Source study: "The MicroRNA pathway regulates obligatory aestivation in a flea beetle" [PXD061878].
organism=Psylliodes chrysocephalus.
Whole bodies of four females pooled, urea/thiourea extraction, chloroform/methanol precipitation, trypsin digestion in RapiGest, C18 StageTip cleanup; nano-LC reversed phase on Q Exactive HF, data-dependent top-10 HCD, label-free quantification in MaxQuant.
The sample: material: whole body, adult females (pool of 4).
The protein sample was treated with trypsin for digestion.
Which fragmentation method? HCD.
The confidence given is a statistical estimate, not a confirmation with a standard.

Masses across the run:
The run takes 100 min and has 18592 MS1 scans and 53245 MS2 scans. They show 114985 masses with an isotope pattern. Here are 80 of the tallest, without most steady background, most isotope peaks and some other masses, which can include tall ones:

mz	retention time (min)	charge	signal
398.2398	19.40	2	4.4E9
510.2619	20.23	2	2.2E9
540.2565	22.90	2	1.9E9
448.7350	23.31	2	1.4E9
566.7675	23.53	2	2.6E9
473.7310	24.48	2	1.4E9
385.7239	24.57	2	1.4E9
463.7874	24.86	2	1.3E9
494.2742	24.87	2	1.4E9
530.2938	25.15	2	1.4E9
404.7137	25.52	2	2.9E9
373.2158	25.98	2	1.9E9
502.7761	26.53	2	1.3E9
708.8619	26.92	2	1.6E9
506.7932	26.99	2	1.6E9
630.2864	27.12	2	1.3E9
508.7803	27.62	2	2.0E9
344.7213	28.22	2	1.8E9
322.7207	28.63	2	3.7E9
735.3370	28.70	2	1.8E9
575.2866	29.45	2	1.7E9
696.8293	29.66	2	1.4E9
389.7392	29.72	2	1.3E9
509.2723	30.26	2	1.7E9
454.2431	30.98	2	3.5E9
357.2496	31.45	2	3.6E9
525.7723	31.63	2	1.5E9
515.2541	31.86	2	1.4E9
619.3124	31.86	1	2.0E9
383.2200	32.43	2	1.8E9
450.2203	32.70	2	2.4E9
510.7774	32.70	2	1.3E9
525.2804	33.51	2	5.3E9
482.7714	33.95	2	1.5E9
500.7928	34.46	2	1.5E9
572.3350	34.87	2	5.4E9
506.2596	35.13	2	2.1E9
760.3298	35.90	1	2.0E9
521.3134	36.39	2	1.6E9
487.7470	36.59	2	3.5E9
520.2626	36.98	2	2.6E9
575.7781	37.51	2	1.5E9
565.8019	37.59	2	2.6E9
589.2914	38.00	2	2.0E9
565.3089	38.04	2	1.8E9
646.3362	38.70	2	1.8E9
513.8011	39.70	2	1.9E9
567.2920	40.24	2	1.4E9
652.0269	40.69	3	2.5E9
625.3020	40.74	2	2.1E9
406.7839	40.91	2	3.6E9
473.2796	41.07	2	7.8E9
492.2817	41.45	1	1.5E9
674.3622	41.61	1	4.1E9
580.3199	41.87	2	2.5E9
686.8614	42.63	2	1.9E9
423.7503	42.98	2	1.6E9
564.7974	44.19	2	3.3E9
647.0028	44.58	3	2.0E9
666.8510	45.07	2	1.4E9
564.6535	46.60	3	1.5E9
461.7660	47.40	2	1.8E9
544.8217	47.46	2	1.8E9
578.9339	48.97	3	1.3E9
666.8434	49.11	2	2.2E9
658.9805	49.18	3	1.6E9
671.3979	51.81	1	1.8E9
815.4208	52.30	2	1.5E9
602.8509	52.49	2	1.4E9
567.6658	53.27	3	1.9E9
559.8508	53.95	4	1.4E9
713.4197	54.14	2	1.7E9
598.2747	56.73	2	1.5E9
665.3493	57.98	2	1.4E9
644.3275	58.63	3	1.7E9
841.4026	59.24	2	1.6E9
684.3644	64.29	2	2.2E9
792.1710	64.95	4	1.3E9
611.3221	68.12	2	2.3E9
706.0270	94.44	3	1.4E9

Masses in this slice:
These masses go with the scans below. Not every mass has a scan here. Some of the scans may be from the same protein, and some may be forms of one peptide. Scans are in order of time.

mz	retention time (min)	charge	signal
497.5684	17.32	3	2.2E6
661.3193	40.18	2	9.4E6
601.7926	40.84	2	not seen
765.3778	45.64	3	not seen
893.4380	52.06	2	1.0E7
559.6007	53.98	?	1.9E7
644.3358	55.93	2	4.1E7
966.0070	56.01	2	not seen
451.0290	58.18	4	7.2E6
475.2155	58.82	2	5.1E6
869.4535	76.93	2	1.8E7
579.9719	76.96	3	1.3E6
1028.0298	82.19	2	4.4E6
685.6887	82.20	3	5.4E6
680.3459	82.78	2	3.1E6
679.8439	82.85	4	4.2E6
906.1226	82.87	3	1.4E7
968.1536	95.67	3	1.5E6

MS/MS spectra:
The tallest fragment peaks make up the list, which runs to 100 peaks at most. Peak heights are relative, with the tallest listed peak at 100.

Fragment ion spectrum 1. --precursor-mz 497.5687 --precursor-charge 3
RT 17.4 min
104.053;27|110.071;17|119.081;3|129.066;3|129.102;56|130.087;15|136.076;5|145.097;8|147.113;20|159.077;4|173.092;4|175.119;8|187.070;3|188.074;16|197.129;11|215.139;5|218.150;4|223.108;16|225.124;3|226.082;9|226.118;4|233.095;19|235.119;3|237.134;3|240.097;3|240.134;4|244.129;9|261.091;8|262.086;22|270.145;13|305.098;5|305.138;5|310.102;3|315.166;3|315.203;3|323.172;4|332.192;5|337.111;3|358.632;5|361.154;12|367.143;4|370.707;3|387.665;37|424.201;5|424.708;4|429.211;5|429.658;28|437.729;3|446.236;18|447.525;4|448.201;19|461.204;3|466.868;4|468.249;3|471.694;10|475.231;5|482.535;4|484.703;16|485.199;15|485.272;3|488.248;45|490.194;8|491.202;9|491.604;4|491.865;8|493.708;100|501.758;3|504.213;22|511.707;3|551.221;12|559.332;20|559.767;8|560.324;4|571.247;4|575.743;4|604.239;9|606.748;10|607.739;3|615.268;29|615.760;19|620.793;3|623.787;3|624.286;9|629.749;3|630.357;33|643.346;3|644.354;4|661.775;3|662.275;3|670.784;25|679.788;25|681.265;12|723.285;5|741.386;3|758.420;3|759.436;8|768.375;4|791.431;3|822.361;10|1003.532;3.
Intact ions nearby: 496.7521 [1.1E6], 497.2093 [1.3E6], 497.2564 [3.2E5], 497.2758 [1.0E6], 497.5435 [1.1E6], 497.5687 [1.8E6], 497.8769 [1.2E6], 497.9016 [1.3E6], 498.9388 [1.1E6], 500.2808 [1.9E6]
Peak annotations: y1-H2O 129.10, y1-NH3 130.09, y1 147.11, y2 218.15, b2 262.09, y3-NH3 315.17, y3 332.19, b3 361.15, y4-NH3 429.21, y4 446.24, b4 490.19, b5 604.24, y6 630.36, y7-NH3 741.39, y7 758.42
Proposed peptide: TC[Carbamidomethyl]VENEQALNNAK (prob. 0.99)
Protein: Sidoreflexin (PSYICH_LOCUS7714, A0A9P0CYQ5)

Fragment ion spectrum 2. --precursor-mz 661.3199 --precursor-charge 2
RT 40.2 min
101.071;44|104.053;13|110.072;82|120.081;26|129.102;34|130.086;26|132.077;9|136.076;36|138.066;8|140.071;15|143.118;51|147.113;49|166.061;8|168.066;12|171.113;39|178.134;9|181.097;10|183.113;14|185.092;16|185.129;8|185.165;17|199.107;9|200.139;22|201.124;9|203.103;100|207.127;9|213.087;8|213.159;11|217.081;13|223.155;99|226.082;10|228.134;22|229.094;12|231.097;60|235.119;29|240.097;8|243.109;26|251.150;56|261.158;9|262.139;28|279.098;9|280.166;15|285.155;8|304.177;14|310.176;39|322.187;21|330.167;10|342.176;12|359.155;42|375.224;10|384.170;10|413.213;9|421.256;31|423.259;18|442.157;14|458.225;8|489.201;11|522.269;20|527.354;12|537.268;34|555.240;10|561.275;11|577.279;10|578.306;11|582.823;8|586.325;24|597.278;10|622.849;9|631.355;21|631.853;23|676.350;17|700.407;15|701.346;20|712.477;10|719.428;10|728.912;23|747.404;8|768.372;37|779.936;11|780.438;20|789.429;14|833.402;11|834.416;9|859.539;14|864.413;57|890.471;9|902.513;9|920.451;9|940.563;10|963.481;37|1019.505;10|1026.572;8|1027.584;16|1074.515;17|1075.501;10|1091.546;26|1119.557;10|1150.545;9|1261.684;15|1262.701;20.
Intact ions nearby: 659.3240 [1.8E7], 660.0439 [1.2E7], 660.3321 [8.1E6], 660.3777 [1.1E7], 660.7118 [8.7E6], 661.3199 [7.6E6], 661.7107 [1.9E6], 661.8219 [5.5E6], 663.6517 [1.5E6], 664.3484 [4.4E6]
Peak annotations: Imm-Q 101.07, y1-H2O 129.10, y1-NH3 130.09, Imm-Y 136.08, y1 147.11, a2 203.10, b2-H2O 213.09, b2 231.10, y2 310.18, y5-H2O++ 342.18, b3 359.16, y3 423.26, YDY internal 442.16, b4 458.23, y8-H2O++ 537.27, YDYL internal 555.24, y4 586.33, y5 701.35, y6 864.41, y7 963.48, y8-NH3 1074.52, y8 1091.55
Proposed peptide: TEQVYDYLYK (prob. 0.99)
Protein: Ferrochelatase (PSYICH_LOCUS4228, A0A9P0G699)

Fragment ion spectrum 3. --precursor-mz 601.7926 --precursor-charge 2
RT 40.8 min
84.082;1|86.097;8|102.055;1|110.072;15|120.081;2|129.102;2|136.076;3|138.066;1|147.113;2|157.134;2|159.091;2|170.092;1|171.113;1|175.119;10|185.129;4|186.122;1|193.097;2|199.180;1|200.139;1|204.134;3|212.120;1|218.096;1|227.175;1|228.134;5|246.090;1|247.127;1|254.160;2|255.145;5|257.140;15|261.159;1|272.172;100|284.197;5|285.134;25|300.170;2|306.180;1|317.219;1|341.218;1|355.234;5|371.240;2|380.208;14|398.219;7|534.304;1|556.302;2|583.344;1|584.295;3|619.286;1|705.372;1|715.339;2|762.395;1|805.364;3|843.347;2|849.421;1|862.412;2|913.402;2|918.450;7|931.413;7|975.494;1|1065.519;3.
Peak annotations: Imm-L/I 86.10, Imm-H 110.07, Imm-F 120.08, Imm-W 159.09, y1 175.12, y2-H2O 254.16, y2-NH3 255.15, a2 257.14, FL internal 261.16, y2 272.17, b2 285.13, LW internal 300.17, b3-H2O 380.21, b3 398.22, a4 556.30, b4 584.30, y5 619.29, b5 715.34, y6 805.36, b7-H2O 913.40, y7 918.45, b7 931.41, y8 1065.52
Proposed peptide: HFLWMTDPR (prob. 0.99)
Protein: Sidoreflexin (PSYICH_LOCUS7714, A0A9P0CYQ5)
Likely also present: INVYYTEASGGNYVPR (3+, m/z 601.63): b2 228.13, y3 371.24, y4 534.30, y6 705.37, y8 849.42

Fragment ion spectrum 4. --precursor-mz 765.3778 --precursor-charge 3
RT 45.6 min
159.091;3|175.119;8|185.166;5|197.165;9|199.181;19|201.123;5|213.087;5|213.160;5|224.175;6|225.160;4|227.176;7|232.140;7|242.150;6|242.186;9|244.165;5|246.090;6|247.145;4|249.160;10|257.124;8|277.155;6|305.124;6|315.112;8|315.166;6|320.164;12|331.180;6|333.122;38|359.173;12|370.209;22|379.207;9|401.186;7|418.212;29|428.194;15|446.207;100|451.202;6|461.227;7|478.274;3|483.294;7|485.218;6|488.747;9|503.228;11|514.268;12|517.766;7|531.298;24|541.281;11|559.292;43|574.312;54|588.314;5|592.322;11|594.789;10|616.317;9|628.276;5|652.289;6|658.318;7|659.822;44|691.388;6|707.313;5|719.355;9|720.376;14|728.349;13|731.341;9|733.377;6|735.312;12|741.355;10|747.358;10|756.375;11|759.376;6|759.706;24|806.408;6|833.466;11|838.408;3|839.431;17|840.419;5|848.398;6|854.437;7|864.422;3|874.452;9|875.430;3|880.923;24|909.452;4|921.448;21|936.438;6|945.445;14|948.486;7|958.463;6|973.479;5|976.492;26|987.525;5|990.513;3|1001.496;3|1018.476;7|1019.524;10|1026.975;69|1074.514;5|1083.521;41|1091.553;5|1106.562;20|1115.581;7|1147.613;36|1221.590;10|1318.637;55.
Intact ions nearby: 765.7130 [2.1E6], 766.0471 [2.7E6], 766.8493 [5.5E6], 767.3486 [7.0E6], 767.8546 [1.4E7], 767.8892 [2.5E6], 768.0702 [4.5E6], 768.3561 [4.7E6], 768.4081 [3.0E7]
Peak annotations: y1 175.12, b2-H2O 224.18, b2-NH3 225.16, y2 232.14, b2 242.19, y3 379.21, NVFG internal 418.21, y4 478.27, b8++ 488.75, y5 592.32, b10++ 594.79, y12++ 659.82, y13-H2O++ 719.36, y6 720.38, y13++ 728.35, b13++ 731.34, prec-H2O+++ 759.38, prec-NH3+++ 759.71, y7 833.47, b7 839.43, y16++ 880.92, y17-H2O++ 936.44, y17++ 945.45, b17++ 958.46, b8 976.49, y18-NH3++ 1018.48, y9 1019.52, y18++ 1026.98, y19-H2O++ 1074.51, y19++ 1083.52, y10 1106.56, y11 1221.59, y12 1318.64
Proposed peptide: KLYESAFHPDSGELQNVFGR (prob. 0.99)
Protein: Sidoreflexin (PSYICH_LOCUS7714, A0A9P0CYQ5)

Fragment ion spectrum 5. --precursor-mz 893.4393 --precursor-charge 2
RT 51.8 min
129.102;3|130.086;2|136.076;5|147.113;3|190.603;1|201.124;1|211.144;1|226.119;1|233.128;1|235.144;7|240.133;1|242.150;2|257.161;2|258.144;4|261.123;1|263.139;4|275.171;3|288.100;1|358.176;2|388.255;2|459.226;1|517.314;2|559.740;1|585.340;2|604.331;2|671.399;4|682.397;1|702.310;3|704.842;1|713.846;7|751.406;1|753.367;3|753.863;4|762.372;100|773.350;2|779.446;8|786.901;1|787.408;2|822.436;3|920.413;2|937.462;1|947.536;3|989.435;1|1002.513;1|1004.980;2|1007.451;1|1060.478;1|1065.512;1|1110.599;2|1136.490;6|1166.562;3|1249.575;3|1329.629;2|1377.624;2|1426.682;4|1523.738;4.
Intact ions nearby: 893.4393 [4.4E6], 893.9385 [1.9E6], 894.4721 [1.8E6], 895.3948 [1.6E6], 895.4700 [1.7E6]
Peak annotations: y1-H2O 129.10, y1-NH3 130.09, Imm-Y 136.08, y1 147.11, PY-CO internal 233.13, a2 235.14, LQ internal 242.15, y2-H2O 257.16, y2-NH3 258.14, PY internal 261.12, b2 263.14, y2 275.17, PPY internal 358.18, y3 388.26, PPYT internal 459.23, y5 604.33, PPYTQD internal 702.31, y12-H2O++ 704.84, y12++ 713.85, y13-H2O++ 753.37, y13-NH3++ 753.86, y13++ 762.37, y7 822.44, y8 937.46, y9 1065.51, y10 1166.56, y11 1329.63, y12 1426.68, y13 1523.74
Proposed peptide: YVPPYTQDAFSELQK (prob. 0.99)
Protein: Ferrochelatase (PSYICH_LOCUS4228, A0A9P0G699)

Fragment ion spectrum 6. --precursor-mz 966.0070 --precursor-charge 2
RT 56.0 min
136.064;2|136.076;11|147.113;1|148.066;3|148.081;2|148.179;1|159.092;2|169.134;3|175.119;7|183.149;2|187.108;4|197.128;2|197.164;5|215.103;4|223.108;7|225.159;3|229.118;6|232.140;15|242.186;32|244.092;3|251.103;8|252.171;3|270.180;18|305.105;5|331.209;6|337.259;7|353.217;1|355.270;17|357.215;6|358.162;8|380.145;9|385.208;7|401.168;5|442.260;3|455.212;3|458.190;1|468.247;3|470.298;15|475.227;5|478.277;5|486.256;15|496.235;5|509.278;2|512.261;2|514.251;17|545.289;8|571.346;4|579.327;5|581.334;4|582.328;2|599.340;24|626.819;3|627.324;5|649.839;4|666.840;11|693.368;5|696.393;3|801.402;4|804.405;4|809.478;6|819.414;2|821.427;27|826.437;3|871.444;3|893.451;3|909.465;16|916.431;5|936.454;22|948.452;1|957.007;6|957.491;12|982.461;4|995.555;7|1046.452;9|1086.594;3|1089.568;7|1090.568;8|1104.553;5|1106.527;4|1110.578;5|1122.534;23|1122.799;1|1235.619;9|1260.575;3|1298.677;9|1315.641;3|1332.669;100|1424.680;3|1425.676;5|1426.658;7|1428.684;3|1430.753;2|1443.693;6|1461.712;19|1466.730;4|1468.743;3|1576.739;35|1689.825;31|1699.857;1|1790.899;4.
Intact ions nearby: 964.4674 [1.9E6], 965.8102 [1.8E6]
Peak annotations: Imm-W 159.09, y1 175.12, b2-NH3 225.16, ID internal 229.12, y2 232.14, b2 242.19, DQ internal 244.09, y3 331.21, b3-H2O 337.26, b3 355.27, KID internal 357.22, IDE internal 358.16, IDEP internal 455.21, b4 470.30, y4 478.28, KIDE internal 486.26, a5 571.35, y5 579.33, b5-H2O 581.33, b5 599.34, y11++ 666.84, y6 693.37, b6 696.39, y7-NH3 804.41, b7 809.48, y7 821.43, y15++ 909.47, y8 936.45, prec-H2O++ 957.01, prec-NH3++ 957.49, b8 995.56, b9 1110.58, y9 1122.53, y10 1235.62, y11-NH3 1315.64, y11 1332.67, y12-H2O 1443.69, y12 1461.71, y13 1576.74, y14 1689.83, b14 1699.86
Proposed peptide: IKIDEPLWDQNTFVGR (prob. 0.99)
Protein: Sidoreflexin (PSYICH_LOCUS7714, A0A9P0CYQ5)

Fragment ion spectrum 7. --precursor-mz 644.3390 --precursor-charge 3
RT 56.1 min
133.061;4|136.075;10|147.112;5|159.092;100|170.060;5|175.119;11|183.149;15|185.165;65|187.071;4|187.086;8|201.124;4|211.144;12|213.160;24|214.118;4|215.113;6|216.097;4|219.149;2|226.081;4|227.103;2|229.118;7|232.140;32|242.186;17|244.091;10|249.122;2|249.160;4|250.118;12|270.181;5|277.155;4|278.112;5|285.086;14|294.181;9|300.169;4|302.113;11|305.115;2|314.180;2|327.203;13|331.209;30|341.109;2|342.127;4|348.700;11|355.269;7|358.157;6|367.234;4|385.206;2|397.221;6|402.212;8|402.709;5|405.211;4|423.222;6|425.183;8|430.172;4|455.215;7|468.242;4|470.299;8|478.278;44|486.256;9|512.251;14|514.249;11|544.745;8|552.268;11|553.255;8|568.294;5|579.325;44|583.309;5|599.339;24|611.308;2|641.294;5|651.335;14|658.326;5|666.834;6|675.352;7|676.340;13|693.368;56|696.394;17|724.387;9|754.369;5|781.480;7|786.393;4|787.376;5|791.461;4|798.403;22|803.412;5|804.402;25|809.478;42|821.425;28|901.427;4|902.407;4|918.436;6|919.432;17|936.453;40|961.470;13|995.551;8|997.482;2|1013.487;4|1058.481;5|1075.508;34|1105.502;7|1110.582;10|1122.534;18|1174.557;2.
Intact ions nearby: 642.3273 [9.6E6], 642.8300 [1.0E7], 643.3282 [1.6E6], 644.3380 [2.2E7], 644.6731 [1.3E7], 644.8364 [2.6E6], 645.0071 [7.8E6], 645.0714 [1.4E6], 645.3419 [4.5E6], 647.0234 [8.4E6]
The same neutral mass as scan 6, at another charge and at about the same time. Shared peaks include scan 6's y3, y4, y5, y6, y7, y8, y9 and y11++.
Peak annotations: Imm-W 159.09, y1 175.12, PL-CO internal 183.15, ID-CO internal 201.12, PL internal 211.14, y2-NH3 215.11, NT internal 216.10, EP internal 227.10, ID internal 229.12, y2 232.14, b2 242.19, DQ internal 244.09, TF internal 249.12, LW internal 300.17, WD internal 302.11, y3-NH3 314.18, y3 331.21, DEP internal 342.13, b6++ 348.70, b3 355.27, PLW internal 397.22, y7-H2O++ 402.21, TFVG internal 405.21, WDQ internal 430.17, IDEP internal 455.22, b4 470.30, y4 478.28, KIDE internal 486.26, PLWD internal 512.25, y9-NH3++ 553.26, y5 579.33, b5 599.34, b10-NH3++ 611.31, y11-NH3++ 658.33, y11++ 666.83, y6-H2O 675.35, y6-NH3 676.34, y6 693.37, b6 696.39, a7 781.48, b7-H2O 791.46, y7-H2O 803.41, y7-NH3 804.40, b7 809.48, y7 821.43, y8-H2O 918.44, y8-NH3 919.43, y8 936.45, b8 995.55, y9-NH3 1105.50, b9 1110.58, y9 1122.53
Proposed peptide: IKIDEPLWDQNTFVGR (prob. 0.99)
Protein: Sidoreflexin (PSYICH_LOCUS7714, A0A9P0CYQ5)
Likely also present: LVNYFVEEFK (2+, m/z 644.33): y1 147.11, b2 213.16, y2 294.18, b3 327.20, y3 423.22, y4 552.27, y5 651.34, y6 798.40, y7 961.47, y8 1075.51

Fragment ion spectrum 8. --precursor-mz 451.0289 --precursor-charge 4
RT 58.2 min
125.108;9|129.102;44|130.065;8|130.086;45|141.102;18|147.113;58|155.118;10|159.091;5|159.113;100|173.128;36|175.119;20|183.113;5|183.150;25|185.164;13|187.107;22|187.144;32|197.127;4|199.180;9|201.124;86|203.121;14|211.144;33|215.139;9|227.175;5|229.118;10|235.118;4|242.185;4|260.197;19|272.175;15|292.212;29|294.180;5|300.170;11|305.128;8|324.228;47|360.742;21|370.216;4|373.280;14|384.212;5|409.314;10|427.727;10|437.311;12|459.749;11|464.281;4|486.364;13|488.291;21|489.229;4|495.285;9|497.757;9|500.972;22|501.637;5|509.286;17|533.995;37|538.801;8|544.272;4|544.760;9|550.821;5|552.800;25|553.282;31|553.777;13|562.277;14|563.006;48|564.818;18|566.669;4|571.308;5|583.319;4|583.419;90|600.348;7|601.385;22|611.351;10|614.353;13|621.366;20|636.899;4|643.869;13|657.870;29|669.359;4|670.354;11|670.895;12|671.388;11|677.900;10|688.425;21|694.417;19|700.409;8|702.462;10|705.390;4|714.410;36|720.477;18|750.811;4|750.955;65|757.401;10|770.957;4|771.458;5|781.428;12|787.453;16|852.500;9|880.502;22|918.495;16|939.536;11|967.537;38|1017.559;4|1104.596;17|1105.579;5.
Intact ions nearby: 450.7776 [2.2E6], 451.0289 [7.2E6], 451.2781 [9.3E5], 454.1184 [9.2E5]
Peak annotations: y1-H2O 129.10, y1-NH3 130.09, y1 147.11, Imm-W 159.09, SV-CO internal 159.11, a2 173.13, b2-H2O 183.11, PI-CO internal 183.15, SV internal 187.11, y3++ 187.14, LL-CO internal 199.18, b2 201.12, PI internal 211.14, LL internal 227.18, ID internal 229.12, HP internal 235.12, y2-H2O 242.19, y2 260.20, y5++ 292.21, PLL internal 324.23, y6++ 360.74, y3 373.28, PLLI internal 437.31, y4 486.36, y12+++ 500.97, y13+++ 534.00, y14+++ 563.01, y5 583.42, y10++ 636.90, b11++ 657.87, y11++ 694.42, b12++ 714.41, y6 720.48, y12++ 750.96, b13++ 770.96, b13++ 13C 771.46, a8 939.54, b8 967.54
Proposed peptide: LSVIDRWPIHPLLIK picked at isotope +1 (prob. 0.99)
Protein: Ferrochelatase (PSYICH_LOCUS4228, A0A9P0G699)

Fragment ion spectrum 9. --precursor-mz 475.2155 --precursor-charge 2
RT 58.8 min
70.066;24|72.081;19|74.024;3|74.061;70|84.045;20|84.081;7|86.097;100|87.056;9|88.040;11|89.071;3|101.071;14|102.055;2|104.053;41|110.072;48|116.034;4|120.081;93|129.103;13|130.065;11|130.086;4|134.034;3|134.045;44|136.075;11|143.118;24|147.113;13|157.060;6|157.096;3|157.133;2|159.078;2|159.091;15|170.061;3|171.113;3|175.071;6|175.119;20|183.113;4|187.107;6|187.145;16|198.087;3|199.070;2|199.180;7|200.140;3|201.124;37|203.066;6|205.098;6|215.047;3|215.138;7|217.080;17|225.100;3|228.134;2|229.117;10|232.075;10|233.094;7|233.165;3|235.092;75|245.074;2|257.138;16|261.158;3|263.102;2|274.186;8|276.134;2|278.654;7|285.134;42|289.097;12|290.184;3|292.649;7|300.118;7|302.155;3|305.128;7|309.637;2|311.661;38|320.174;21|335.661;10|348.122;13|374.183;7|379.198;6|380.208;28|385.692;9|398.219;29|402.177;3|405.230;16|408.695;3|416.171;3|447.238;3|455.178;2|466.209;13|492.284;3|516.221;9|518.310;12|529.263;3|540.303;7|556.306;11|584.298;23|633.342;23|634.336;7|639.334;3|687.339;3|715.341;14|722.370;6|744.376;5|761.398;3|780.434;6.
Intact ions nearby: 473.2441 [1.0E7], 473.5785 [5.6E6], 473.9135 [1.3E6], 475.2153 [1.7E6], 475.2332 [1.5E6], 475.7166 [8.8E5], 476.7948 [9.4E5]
Against scan 3, the neutral mass is about 253.15 Da lighter. The peaks in common include that scan's b2, b3, b4 and b5.
Peak annotations: Imm-T 74.06, Imm-L/I 86.10, Imm-D 88.04, Imm-M 104.05, Imm-H 110.07, y1-H2O 116.03, Imm-F 120.08, y1 134.05, Imm-W 159.09, MT-CO internal 205.10, y2-H2O 217.08, MT internal 233.09, FL-CO internal 233.17, y2 235.09, a2 257.14, FL internal 261.16, b2 285.13, b4++ 292.65, y3-H2O 348.12, b3-H2O 380.21, b3 398.22, b6++ 408.70, FLW internal 447.24, prec-H2O++ 466.21, a4 556.31, b4 584.30, a5 687.34, b5 715.34
Proposed peptide: HFLWMTD (prob. 0.85)
Protein: Sidoreflexin (PSYICH_LOCUS7714, A0A9P0CYQ5)

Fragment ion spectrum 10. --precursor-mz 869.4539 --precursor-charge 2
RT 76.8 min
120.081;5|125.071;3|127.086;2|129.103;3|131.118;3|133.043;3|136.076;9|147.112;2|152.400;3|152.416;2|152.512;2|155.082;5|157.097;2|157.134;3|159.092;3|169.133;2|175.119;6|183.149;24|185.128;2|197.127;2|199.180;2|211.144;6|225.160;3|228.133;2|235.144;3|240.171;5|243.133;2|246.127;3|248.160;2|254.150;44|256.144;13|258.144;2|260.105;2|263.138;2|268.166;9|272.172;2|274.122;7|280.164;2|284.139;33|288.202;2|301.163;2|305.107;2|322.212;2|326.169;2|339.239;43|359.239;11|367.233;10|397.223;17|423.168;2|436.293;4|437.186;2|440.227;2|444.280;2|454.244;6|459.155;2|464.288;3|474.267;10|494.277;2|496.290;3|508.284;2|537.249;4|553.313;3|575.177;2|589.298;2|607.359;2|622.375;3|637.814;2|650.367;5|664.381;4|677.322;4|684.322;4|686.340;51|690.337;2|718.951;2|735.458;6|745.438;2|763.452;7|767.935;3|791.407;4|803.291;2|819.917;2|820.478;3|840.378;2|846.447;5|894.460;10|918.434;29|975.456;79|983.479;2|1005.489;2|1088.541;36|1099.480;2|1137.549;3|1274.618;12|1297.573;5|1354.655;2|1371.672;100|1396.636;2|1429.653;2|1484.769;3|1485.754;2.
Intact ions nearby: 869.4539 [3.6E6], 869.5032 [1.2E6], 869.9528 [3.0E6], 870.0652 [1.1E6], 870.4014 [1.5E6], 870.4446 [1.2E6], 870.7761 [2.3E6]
Peak annotations: GP-CO internal 127.09, a2 129.10, GP internal 155.08, b2 157.10, AI-CO internal 157.13, Imm-W 159.09, y1 175.12, PL-CO internal 183.15, AI internal 185.13, PL internal 211.14, b3 254.15, PW-CO internal 256.14, GPL internal 268.17, PW internal 284.14, y2 288.20, a4 339.24, y3 359.24, b4 367.23, LPW internal 397.22, a5 436.29, PWLG internal 454.24, b5 464.29, y4 474.27, PLPW internal 494.28, y5 589.30, PLPWL internal 607.36, a6 622.38, y11++ 637.81, b6 650.37, PLPWLG internal 664.38, y12++ 686.34, y6 690.34, a7 735.46, b7-H2O 745.44, b7 763.45, y14++ 791.41, y15++ 819.92, b8 820.48, y8 918.43, y9 975.46, y10 1088.54, y11 1274.62, y12-NH3 1354.66, y12 1371.67, y13 1484.77
Proposed peptide: VGPLPWLGPMTDDAIR (prob. 0.99)
Protein: Ferrochelatase (PSYICH_LOCUS4228, A0A9P0G699)

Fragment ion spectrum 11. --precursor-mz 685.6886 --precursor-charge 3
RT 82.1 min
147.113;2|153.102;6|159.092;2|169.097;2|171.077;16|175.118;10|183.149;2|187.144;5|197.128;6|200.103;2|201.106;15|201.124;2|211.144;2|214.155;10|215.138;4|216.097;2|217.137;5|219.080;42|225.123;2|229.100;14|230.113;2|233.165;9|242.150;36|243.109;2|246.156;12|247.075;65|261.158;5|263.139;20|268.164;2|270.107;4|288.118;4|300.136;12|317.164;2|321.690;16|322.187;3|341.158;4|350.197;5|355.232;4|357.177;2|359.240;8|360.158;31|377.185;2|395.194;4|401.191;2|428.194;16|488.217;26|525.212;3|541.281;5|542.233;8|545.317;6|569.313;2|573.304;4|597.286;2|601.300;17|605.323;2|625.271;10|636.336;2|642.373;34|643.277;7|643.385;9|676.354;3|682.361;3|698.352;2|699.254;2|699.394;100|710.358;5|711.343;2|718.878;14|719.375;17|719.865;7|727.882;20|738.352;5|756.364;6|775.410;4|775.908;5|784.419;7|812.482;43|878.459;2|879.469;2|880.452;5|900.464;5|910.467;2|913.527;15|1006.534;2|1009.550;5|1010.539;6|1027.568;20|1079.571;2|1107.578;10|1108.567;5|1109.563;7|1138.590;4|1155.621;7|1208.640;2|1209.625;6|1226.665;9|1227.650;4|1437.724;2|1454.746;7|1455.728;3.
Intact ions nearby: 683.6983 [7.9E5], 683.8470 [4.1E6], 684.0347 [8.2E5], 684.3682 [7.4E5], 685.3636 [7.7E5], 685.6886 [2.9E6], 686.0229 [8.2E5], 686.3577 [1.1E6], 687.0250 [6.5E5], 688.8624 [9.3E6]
Peak annotations: Imm-W 159.09, y1 175.12, LP-CO internal 183.15, TL-CO internal 187.14, TL-H2O internal 197.13, AQ internal 200.10, PM-CO internal 201.11, LP internal 211.14, IQ-CO internal 214.16, TL internal 215.14, NT internal 216.10, a2 219.08, PM internal 229.10, IQ internal 242.15, QN internal 243.11, y2 246.16, b2 247.08, LGP internal 268.16, PMA internal 300.14, y5++ 321.69, GPW internal 341.16, y6++ 350.20, IQL internal 355.23, y3 359.24, b3 360.16, PMAQ internal 428.19, b4 488.22, y4 545.32, y10-H2O++ 569.31, a5 573.30, b5 601.30, y11-NH3++ 605.32, y5 642.37, y6-NH3 682.36, b6 698.35, y6 699.39, y13-H2O++ 718.88, y13-NH3++ 719.38, y13++ 727.88, y14-H2O++ 775.41, y14-NH3++ 775.91, y14++ 784.42, y7 812.48, y8 913.53, y9-H2O 1009.55, y9-NH3 1010.54, y9 1027.57, y10-NH3 1138.59, y10 1155.62, y11-H2O 1208.64, y11-NH3 1209.63, y11 1226.67, y13-NH3 1437.72, y13 1454.75
Proposed peptide: DMIQLPMAQNTLGPWIAR (prob. 0.99)
Protein: Ferrochelatase (PSYICH_LOCUS4228, A0A9P0G699)

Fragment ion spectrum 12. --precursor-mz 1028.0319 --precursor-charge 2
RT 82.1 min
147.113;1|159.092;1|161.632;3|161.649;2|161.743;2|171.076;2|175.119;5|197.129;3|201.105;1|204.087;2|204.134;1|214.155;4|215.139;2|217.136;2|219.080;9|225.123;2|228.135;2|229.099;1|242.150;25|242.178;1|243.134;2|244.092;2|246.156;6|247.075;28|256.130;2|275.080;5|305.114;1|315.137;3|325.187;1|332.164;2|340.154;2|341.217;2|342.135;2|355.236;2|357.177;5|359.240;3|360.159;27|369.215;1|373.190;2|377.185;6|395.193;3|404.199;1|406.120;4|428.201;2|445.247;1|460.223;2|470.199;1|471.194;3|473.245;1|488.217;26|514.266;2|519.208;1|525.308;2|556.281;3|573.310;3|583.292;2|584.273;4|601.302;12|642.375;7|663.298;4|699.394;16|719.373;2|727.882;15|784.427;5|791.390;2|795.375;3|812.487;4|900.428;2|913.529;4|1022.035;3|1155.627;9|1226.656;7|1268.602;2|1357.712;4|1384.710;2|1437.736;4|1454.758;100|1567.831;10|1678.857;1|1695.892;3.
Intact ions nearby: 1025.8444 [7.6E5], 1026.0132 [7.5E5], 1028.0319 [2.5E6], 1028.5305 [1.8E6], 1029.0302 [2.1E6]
Same neutral mass as scan 11, in a different charge state and at about the same time. Recurring here: that scan's y5, y6, y8, y10, y11, y13, y13++ and y14++.
Peak annotations: Imm-W 159.09, y1 175.12, TL-H2O internal 197.13, PM-CO internal 201.11, IQ-CO internal 214.16, TL internal 215.14, a2 219.08, PM internal 229.10, IQ internal 242.15, y2 246.16, b2 247.08, a3 332.16, IQL internal 355.24, y3 359.24, b3 360.16, TLGP internal 369.22, MIQ internal 373.19, a4 460.22, b4-NH3 471.19, b4 488.22, a5 573.31, b5-H2O 583.29, b5-NH3 584.27, b5 601.30, y5 642.38, y6 699.39, y13-NH3++ 719.37, y13++ 727.88, y14++ 784.43, b8 900.43, y8 913.53, y10 1155.63, y11 1226.66, y12 1357.71, y13-NH3 1437.74, y13 1454.76, y14 1567.83, y15 1695.89
Proposed peptide: DMIQLPMAQNTLGPWIAR (prob. 0.99)
Protein: Ferrochelatase (PSYICH_LOCUS4228, A0A9P0G699)

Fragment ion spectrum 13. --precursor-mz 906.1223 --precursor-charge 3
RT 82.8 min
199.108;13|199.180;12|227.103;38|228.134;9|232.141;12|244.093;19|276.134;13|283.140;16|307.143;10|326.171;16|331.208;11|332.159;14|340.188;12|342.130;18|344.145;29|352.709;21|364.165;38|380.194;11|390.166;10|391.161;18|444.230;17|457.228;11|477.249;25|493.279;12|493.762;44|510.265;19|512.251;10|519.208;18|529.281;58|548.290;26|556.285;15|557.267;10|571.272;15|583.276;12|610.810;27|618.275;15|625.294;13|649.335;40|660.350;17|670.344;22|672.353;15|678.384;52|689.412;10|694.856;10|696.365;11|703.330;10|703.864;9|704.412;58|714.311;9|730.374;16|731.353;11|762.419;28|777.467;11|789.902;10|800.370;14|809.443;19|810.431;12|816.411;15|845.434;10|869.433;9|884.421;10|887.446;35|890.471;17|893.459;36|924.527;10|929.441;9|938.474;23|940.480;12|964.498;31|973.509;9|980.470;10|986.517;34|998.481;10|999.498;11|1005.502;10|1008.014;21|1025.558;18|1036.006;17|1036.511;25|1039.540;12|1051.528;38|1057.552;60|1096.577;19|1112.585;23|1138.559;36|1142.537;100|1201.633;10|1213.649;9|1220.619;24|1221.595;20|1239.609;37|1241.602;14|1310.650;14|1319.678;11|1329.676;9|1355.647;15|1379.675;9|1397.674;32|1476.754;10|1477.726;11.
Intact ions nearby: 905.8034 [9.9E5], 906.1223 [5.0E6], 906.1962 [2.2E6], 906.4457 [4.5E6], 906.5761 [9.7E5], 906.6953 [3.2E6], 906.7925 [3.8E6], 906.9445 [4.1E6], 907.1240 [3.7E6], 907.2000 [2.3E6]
Peak annotations: y2 307.14, y3 364.17, y4 477.25, y5 548.29, y6 649.34, b7 703.33, y7 762.42, b8 816.41, b9-H2O 869.43, b9 887.45, y8 893.46, y9 964.50, b10 986.52, b11-H2O 1039.54, y10 1051.53, b11 1057.55, y11 1138.56, b12 1220.62, y12-H2O 1221.60, y12 1239.61, y13 1310.65, b13 1319.68, y14-H2O 1379.68, y14 1397.67
Proposed peptide: SPTSTTQLAVAYVSATSSAMITALGC[Carbamidomethyl]K (prob. 0.98)
Protein: Sidoreflexin (PSYICH_LOCUS7714, A0A9P0CYQ5)

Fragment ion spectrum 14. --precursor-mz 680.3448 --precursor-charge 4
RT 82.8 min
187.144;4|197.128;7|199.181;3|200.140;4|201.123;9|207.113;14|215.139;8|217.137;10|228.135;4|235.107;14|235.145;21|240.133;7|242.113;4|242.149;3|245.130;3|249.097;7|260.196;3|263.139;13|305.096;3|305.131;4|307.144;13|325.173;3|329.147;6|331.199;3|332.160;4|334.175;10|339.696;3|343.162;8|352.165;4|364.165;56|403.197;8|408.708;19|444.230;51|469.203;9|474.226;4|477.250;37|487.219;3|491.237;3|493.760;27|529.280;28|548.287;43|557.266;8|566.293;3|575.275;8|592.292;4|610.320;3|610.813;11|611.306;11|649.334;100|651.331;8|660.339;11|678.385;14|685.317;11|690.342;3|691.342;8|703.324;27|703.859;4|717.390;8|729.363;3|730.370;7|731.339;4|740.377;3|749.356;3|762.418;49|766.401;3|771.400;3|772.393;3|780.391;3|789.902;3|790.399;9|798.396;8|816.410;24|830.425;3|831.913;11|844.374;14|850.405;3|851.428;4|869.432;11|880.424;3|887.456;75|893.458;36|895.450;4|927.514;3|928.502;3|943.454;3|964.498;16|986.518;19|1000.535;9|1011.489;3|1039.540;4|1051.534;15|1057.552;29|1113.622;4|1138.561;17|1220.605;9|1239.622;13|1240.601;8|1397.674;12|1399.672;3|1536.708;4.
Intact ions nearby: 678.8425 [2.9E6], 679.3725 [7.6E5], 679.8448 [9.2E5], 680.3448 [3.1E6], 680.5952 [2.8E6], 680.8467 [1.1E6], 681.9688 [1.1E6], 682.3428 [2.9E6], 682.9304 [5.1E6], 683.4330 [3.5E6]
Peak annotations: IT-CO internal 187.14, IT-H2O internal 197.13, AY-CO internal 207.11, IT internal 215.14, AY internal 235.11, YV-CO internal 235.15, QL internal 242.15, YV internal 263.14, y2 307.14, y6++ 325.17, VAY internal 334.18, y3 364.17, b5 474.23, y4 477.25, y5 548.29, b6-H2O 557.27, b6 575.28, y12-H2O++ 611.31, y6 649.33, b7-H2O 685.32, y14-H2O++ 690.34, b7 703.32, y15-NH3++ 740.38, y7 762.42, b8-H2O 798.40, b8 816.41, b9-H2O 869.43, b9 887.46, y8 893.46, y9 964.50, b10 986.52, b11-H2O 1039.54, y10 1051.53, b11 1057.55, y11 1138.56, b12 1220.61, y12 1239.62, y14 1397.67
Proposed peptide: SPTSTTQLAVAYVSATSSAMITALGC[Carbamidomethyl]K picked at isotope +2 (prob. 0.98)
Protein: Sidoreflexin (PSYICH_LOCUS7714, A0A9P0CYQ5)

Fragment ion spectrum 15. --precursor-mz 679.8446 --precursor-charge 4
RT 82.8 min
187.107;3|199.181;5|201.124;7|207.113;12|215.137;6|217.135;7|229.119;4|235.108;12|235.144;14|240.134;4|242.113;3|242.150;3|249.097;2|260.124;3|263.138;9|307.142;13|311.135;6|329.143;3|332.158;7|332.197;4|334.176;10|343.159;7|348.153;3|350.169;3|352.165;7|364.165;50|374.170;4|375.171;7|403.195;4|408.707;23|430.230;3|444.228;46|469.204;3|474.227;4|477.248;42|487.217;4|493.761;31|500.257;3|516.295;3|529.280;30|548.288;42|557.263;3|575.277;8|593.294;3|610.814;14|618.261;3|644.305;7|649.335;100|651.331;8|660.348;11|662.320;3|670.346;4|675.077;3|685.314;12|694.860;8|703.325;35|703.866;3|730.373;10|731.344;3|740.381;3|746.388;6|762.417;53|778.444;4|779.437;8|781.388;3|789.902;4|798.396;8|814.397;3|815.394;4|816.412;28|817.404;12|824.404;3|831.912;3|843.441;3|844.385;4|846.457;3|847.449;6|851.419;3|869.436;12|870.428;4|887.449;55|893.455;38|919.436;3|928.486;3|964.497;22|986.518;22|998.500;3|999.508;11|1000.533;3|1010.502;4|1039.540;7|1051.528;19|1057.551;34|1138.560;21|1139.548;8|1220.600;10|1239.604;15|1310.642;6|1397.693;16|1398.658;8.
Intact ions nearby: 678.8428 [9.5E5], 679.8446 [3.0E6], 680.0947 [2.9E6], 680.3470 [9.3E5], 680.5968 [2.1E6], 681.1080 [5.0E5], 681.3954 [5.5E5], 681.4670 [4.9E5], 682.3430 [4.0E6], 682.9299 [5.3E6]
The same neutral mass as scan 13, in a different charge state and at about the same time. Recurring here: scan 13's y7, y8, y9, y10, y11, y12, y13 and y14.
Peak annotations: VS internal 187.11, AY-CO internal 207.11, IT internal 215.14, AY internal 235.11, YV-CO internal 235.14, SAT-H2O internal 242.11, QL internal 242.15, SAT internal 260.12, YV internal 263.14, y2 307.14, YVS-H2O internal 332.16, VAY internal 334.18, YVS internal 350.17, y3 364.17, b5 474.23, y4 477.25, y5 548.29, b6-H2O 557.26, y6 649.34, b7-H2O 685.31, b7 703.33, y7 762.42, b8-H2O 798.40, b8 816.41, b9-H2O 869.44, b9-NH3 870.43, b9 887.45, y8 893.46, y9 964.50, b10 986.52, b11-H2O 1039.54, y10 1051.53, b11 1057.55, y11 1138.56, y12 1239.60, y13 1310.64, y14 1397.69
Proposed peptide: SPTSTTQLAVAYVSATSSAMITALGC[Carbamidomethyl]K (prob. 0.98)
Protein: Sidoreflexin (PSYICH_LOCUS7714, A0A9P0CYQ5)

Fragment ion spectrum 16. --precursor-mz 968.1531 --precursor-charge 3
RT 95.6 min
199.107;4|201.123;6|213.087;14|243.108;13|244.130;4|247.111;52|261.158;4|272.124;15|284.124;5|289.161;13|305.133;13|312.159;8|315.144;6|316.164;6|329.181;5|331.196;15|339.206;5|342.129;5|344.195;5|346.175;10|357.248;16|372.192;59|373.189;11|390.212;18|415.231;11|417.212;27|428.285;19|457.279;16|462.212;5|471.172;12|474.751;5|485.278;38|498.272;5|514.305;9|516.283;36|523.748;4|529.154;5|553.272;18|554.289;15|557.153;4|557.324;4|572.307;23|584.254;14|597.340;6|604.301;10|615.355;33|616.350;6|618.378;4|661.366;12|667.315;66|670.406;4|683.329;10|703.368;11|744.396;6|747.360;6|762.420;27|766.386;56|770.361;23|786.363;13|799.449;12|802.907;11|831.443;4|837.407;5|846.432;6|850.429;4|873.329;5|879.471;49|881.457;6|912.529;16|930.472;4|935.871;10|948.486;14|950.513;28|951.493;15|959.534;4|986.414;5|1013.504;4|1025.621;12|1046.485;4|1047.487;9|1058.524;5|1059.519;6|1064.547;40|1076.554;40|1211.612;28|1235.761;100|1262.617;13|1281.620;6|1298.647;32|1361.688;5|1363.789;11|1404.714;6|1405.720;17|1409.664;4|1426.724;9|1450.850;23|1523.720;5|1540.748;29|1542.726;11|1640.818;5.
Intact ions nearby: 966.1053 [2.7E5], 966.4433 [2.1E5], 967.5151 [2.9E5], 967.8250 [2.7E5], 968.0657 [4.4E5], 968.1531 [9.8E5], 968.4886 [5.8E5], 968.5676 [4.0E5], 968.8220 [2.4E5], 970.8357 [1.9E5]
Peak annotations: b2 199.11, NQ internal 243.11, y2 289.16, WQ internal 315.14, PFA internal 316.16, b3 346.18, y3-H2O 372.19, y3-NH3 373.19, y3 390.21, PFAV internal 415.23, b4 417.21, FWQ internal 462.21, b5-H2O 498.27, PFAVV internal 514.31, b5 516.28, y4 553.27, b6-H2O 597.34, b6 615.36, PFAVVF internal 661.37, y5 667.32, b7-H2O 744.40, b7 762.42, y6 766.39, y7 879.47, b8-H2O 930.47, b8 948.49, y8 950.51, b9-NH3 1059.52, y9 1064.55, b9 1076.55, y10 1211.61, b10 1262.62, y11-NH3 1281.62, y11 1298.65, b11 1361.69, y12-NH3 1409.66, y12 1426.72, y13-NH3 1523.72, y13 1540.75
Proposed peptide: TPFAVVFWQWVNQSFNALVNYTNR picked at isotope +1 (prob. 0.99)
Protein: Sidoreflexin (PSYICH_LOCUS7714, A0A9P0CYQ5)

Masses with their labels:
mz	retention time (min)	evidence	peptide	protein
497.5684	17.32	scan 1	TC[Carbamidomethyl]VENEQALNNAK	Sidoreflexin (A0A9P0CYQ5)
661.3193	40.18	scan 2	TEQVYDYLYK	Ferrochelatase (A0A9P0G699)
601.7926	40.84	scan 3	HFLWMTDPR	Sidoreflexin (A0A9P0CYQ5)
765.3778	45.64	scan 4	KLYESAFHPDSGELQNVFGR	Sidoreflexin (A0A9P0CYQ5)
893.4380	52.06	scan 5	YVPPYTQDAFSELQK	Ferrochelatase (A0A9P0G699)
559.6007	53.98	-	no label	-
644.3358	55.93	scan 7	IKIDEPLWDQNTFVGR	Sidoreflexin (A0A9P0CYQ5)
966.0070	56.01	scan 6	IKIDEPLWDQNTFVGR	Sidoreflexin (A0A9P0CYQ5)
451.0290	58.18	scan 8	LSVIDRWPIHPLLIK picked at isotope +1	Ferrochelatase (A0A9P0G699)
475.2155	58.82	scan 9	HFLWMTD	Sidoreflexin (A0A9P0CYQ5)
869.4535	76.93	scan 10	VGPLPWLGPMTDDAIR	Ferrochelatase (A0A9P0G699)
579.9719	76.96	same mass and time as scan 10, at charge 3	VGPLPWLGPMTDDAIR	Ferrochelatase (A0A9P0G699)
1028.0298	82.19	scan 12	DMIQLPMAQNTLGPWIAR	Ferrochelatase (A0A9P0G699)
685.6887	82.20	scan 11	DMIQLPMAQNTLGPWIAR	Ferrochelatase (A0A9P0G699)
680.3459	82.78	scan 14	SPTSTTQLAVAYVSATSSAMITALGC[Carbamidomethyl]K picked at isotope +2	Sidoreflexin (A0A9P0CYQ5)
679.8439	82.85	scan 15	SPTSTTQLAVAYVSATSSAMITALGC[Carbamidomethyl]K	Sidoreflexin (A0A9P0CYQ5)
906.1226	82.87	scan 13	SPTSTTQLAVAYVSATSSAMITALGC[Carbamidomethyl]K	Sidoreflexin (A0A9P0CYQ5)
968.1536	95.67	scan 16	TPFAVVFWQWVNQSFNALVNYTNR picked at isotope +1	Sidoreflexin (A0A9P0CYQ5)

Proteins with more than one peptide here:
- Scans 1, 3, 4, 6, 7, 9, 13, 14, 15 and 16: 7 peptides of Sidoreflexin (PSYICH_LOCUS7714, A0A9P0CYQ5). These scans cover residues 5-20, 23-44, 69-88, 109-132 and 136-162 of its 324 residues.
- Scans 2, 5, 8, 10, 11 and 12: 5 peptides of Ferrochelatase (PSYICH_LOCUS4228, A0A9P0G699). These scans cover residues 52-61, 67-84, 136-150, 192-206 and 276-291 of its 395 residues.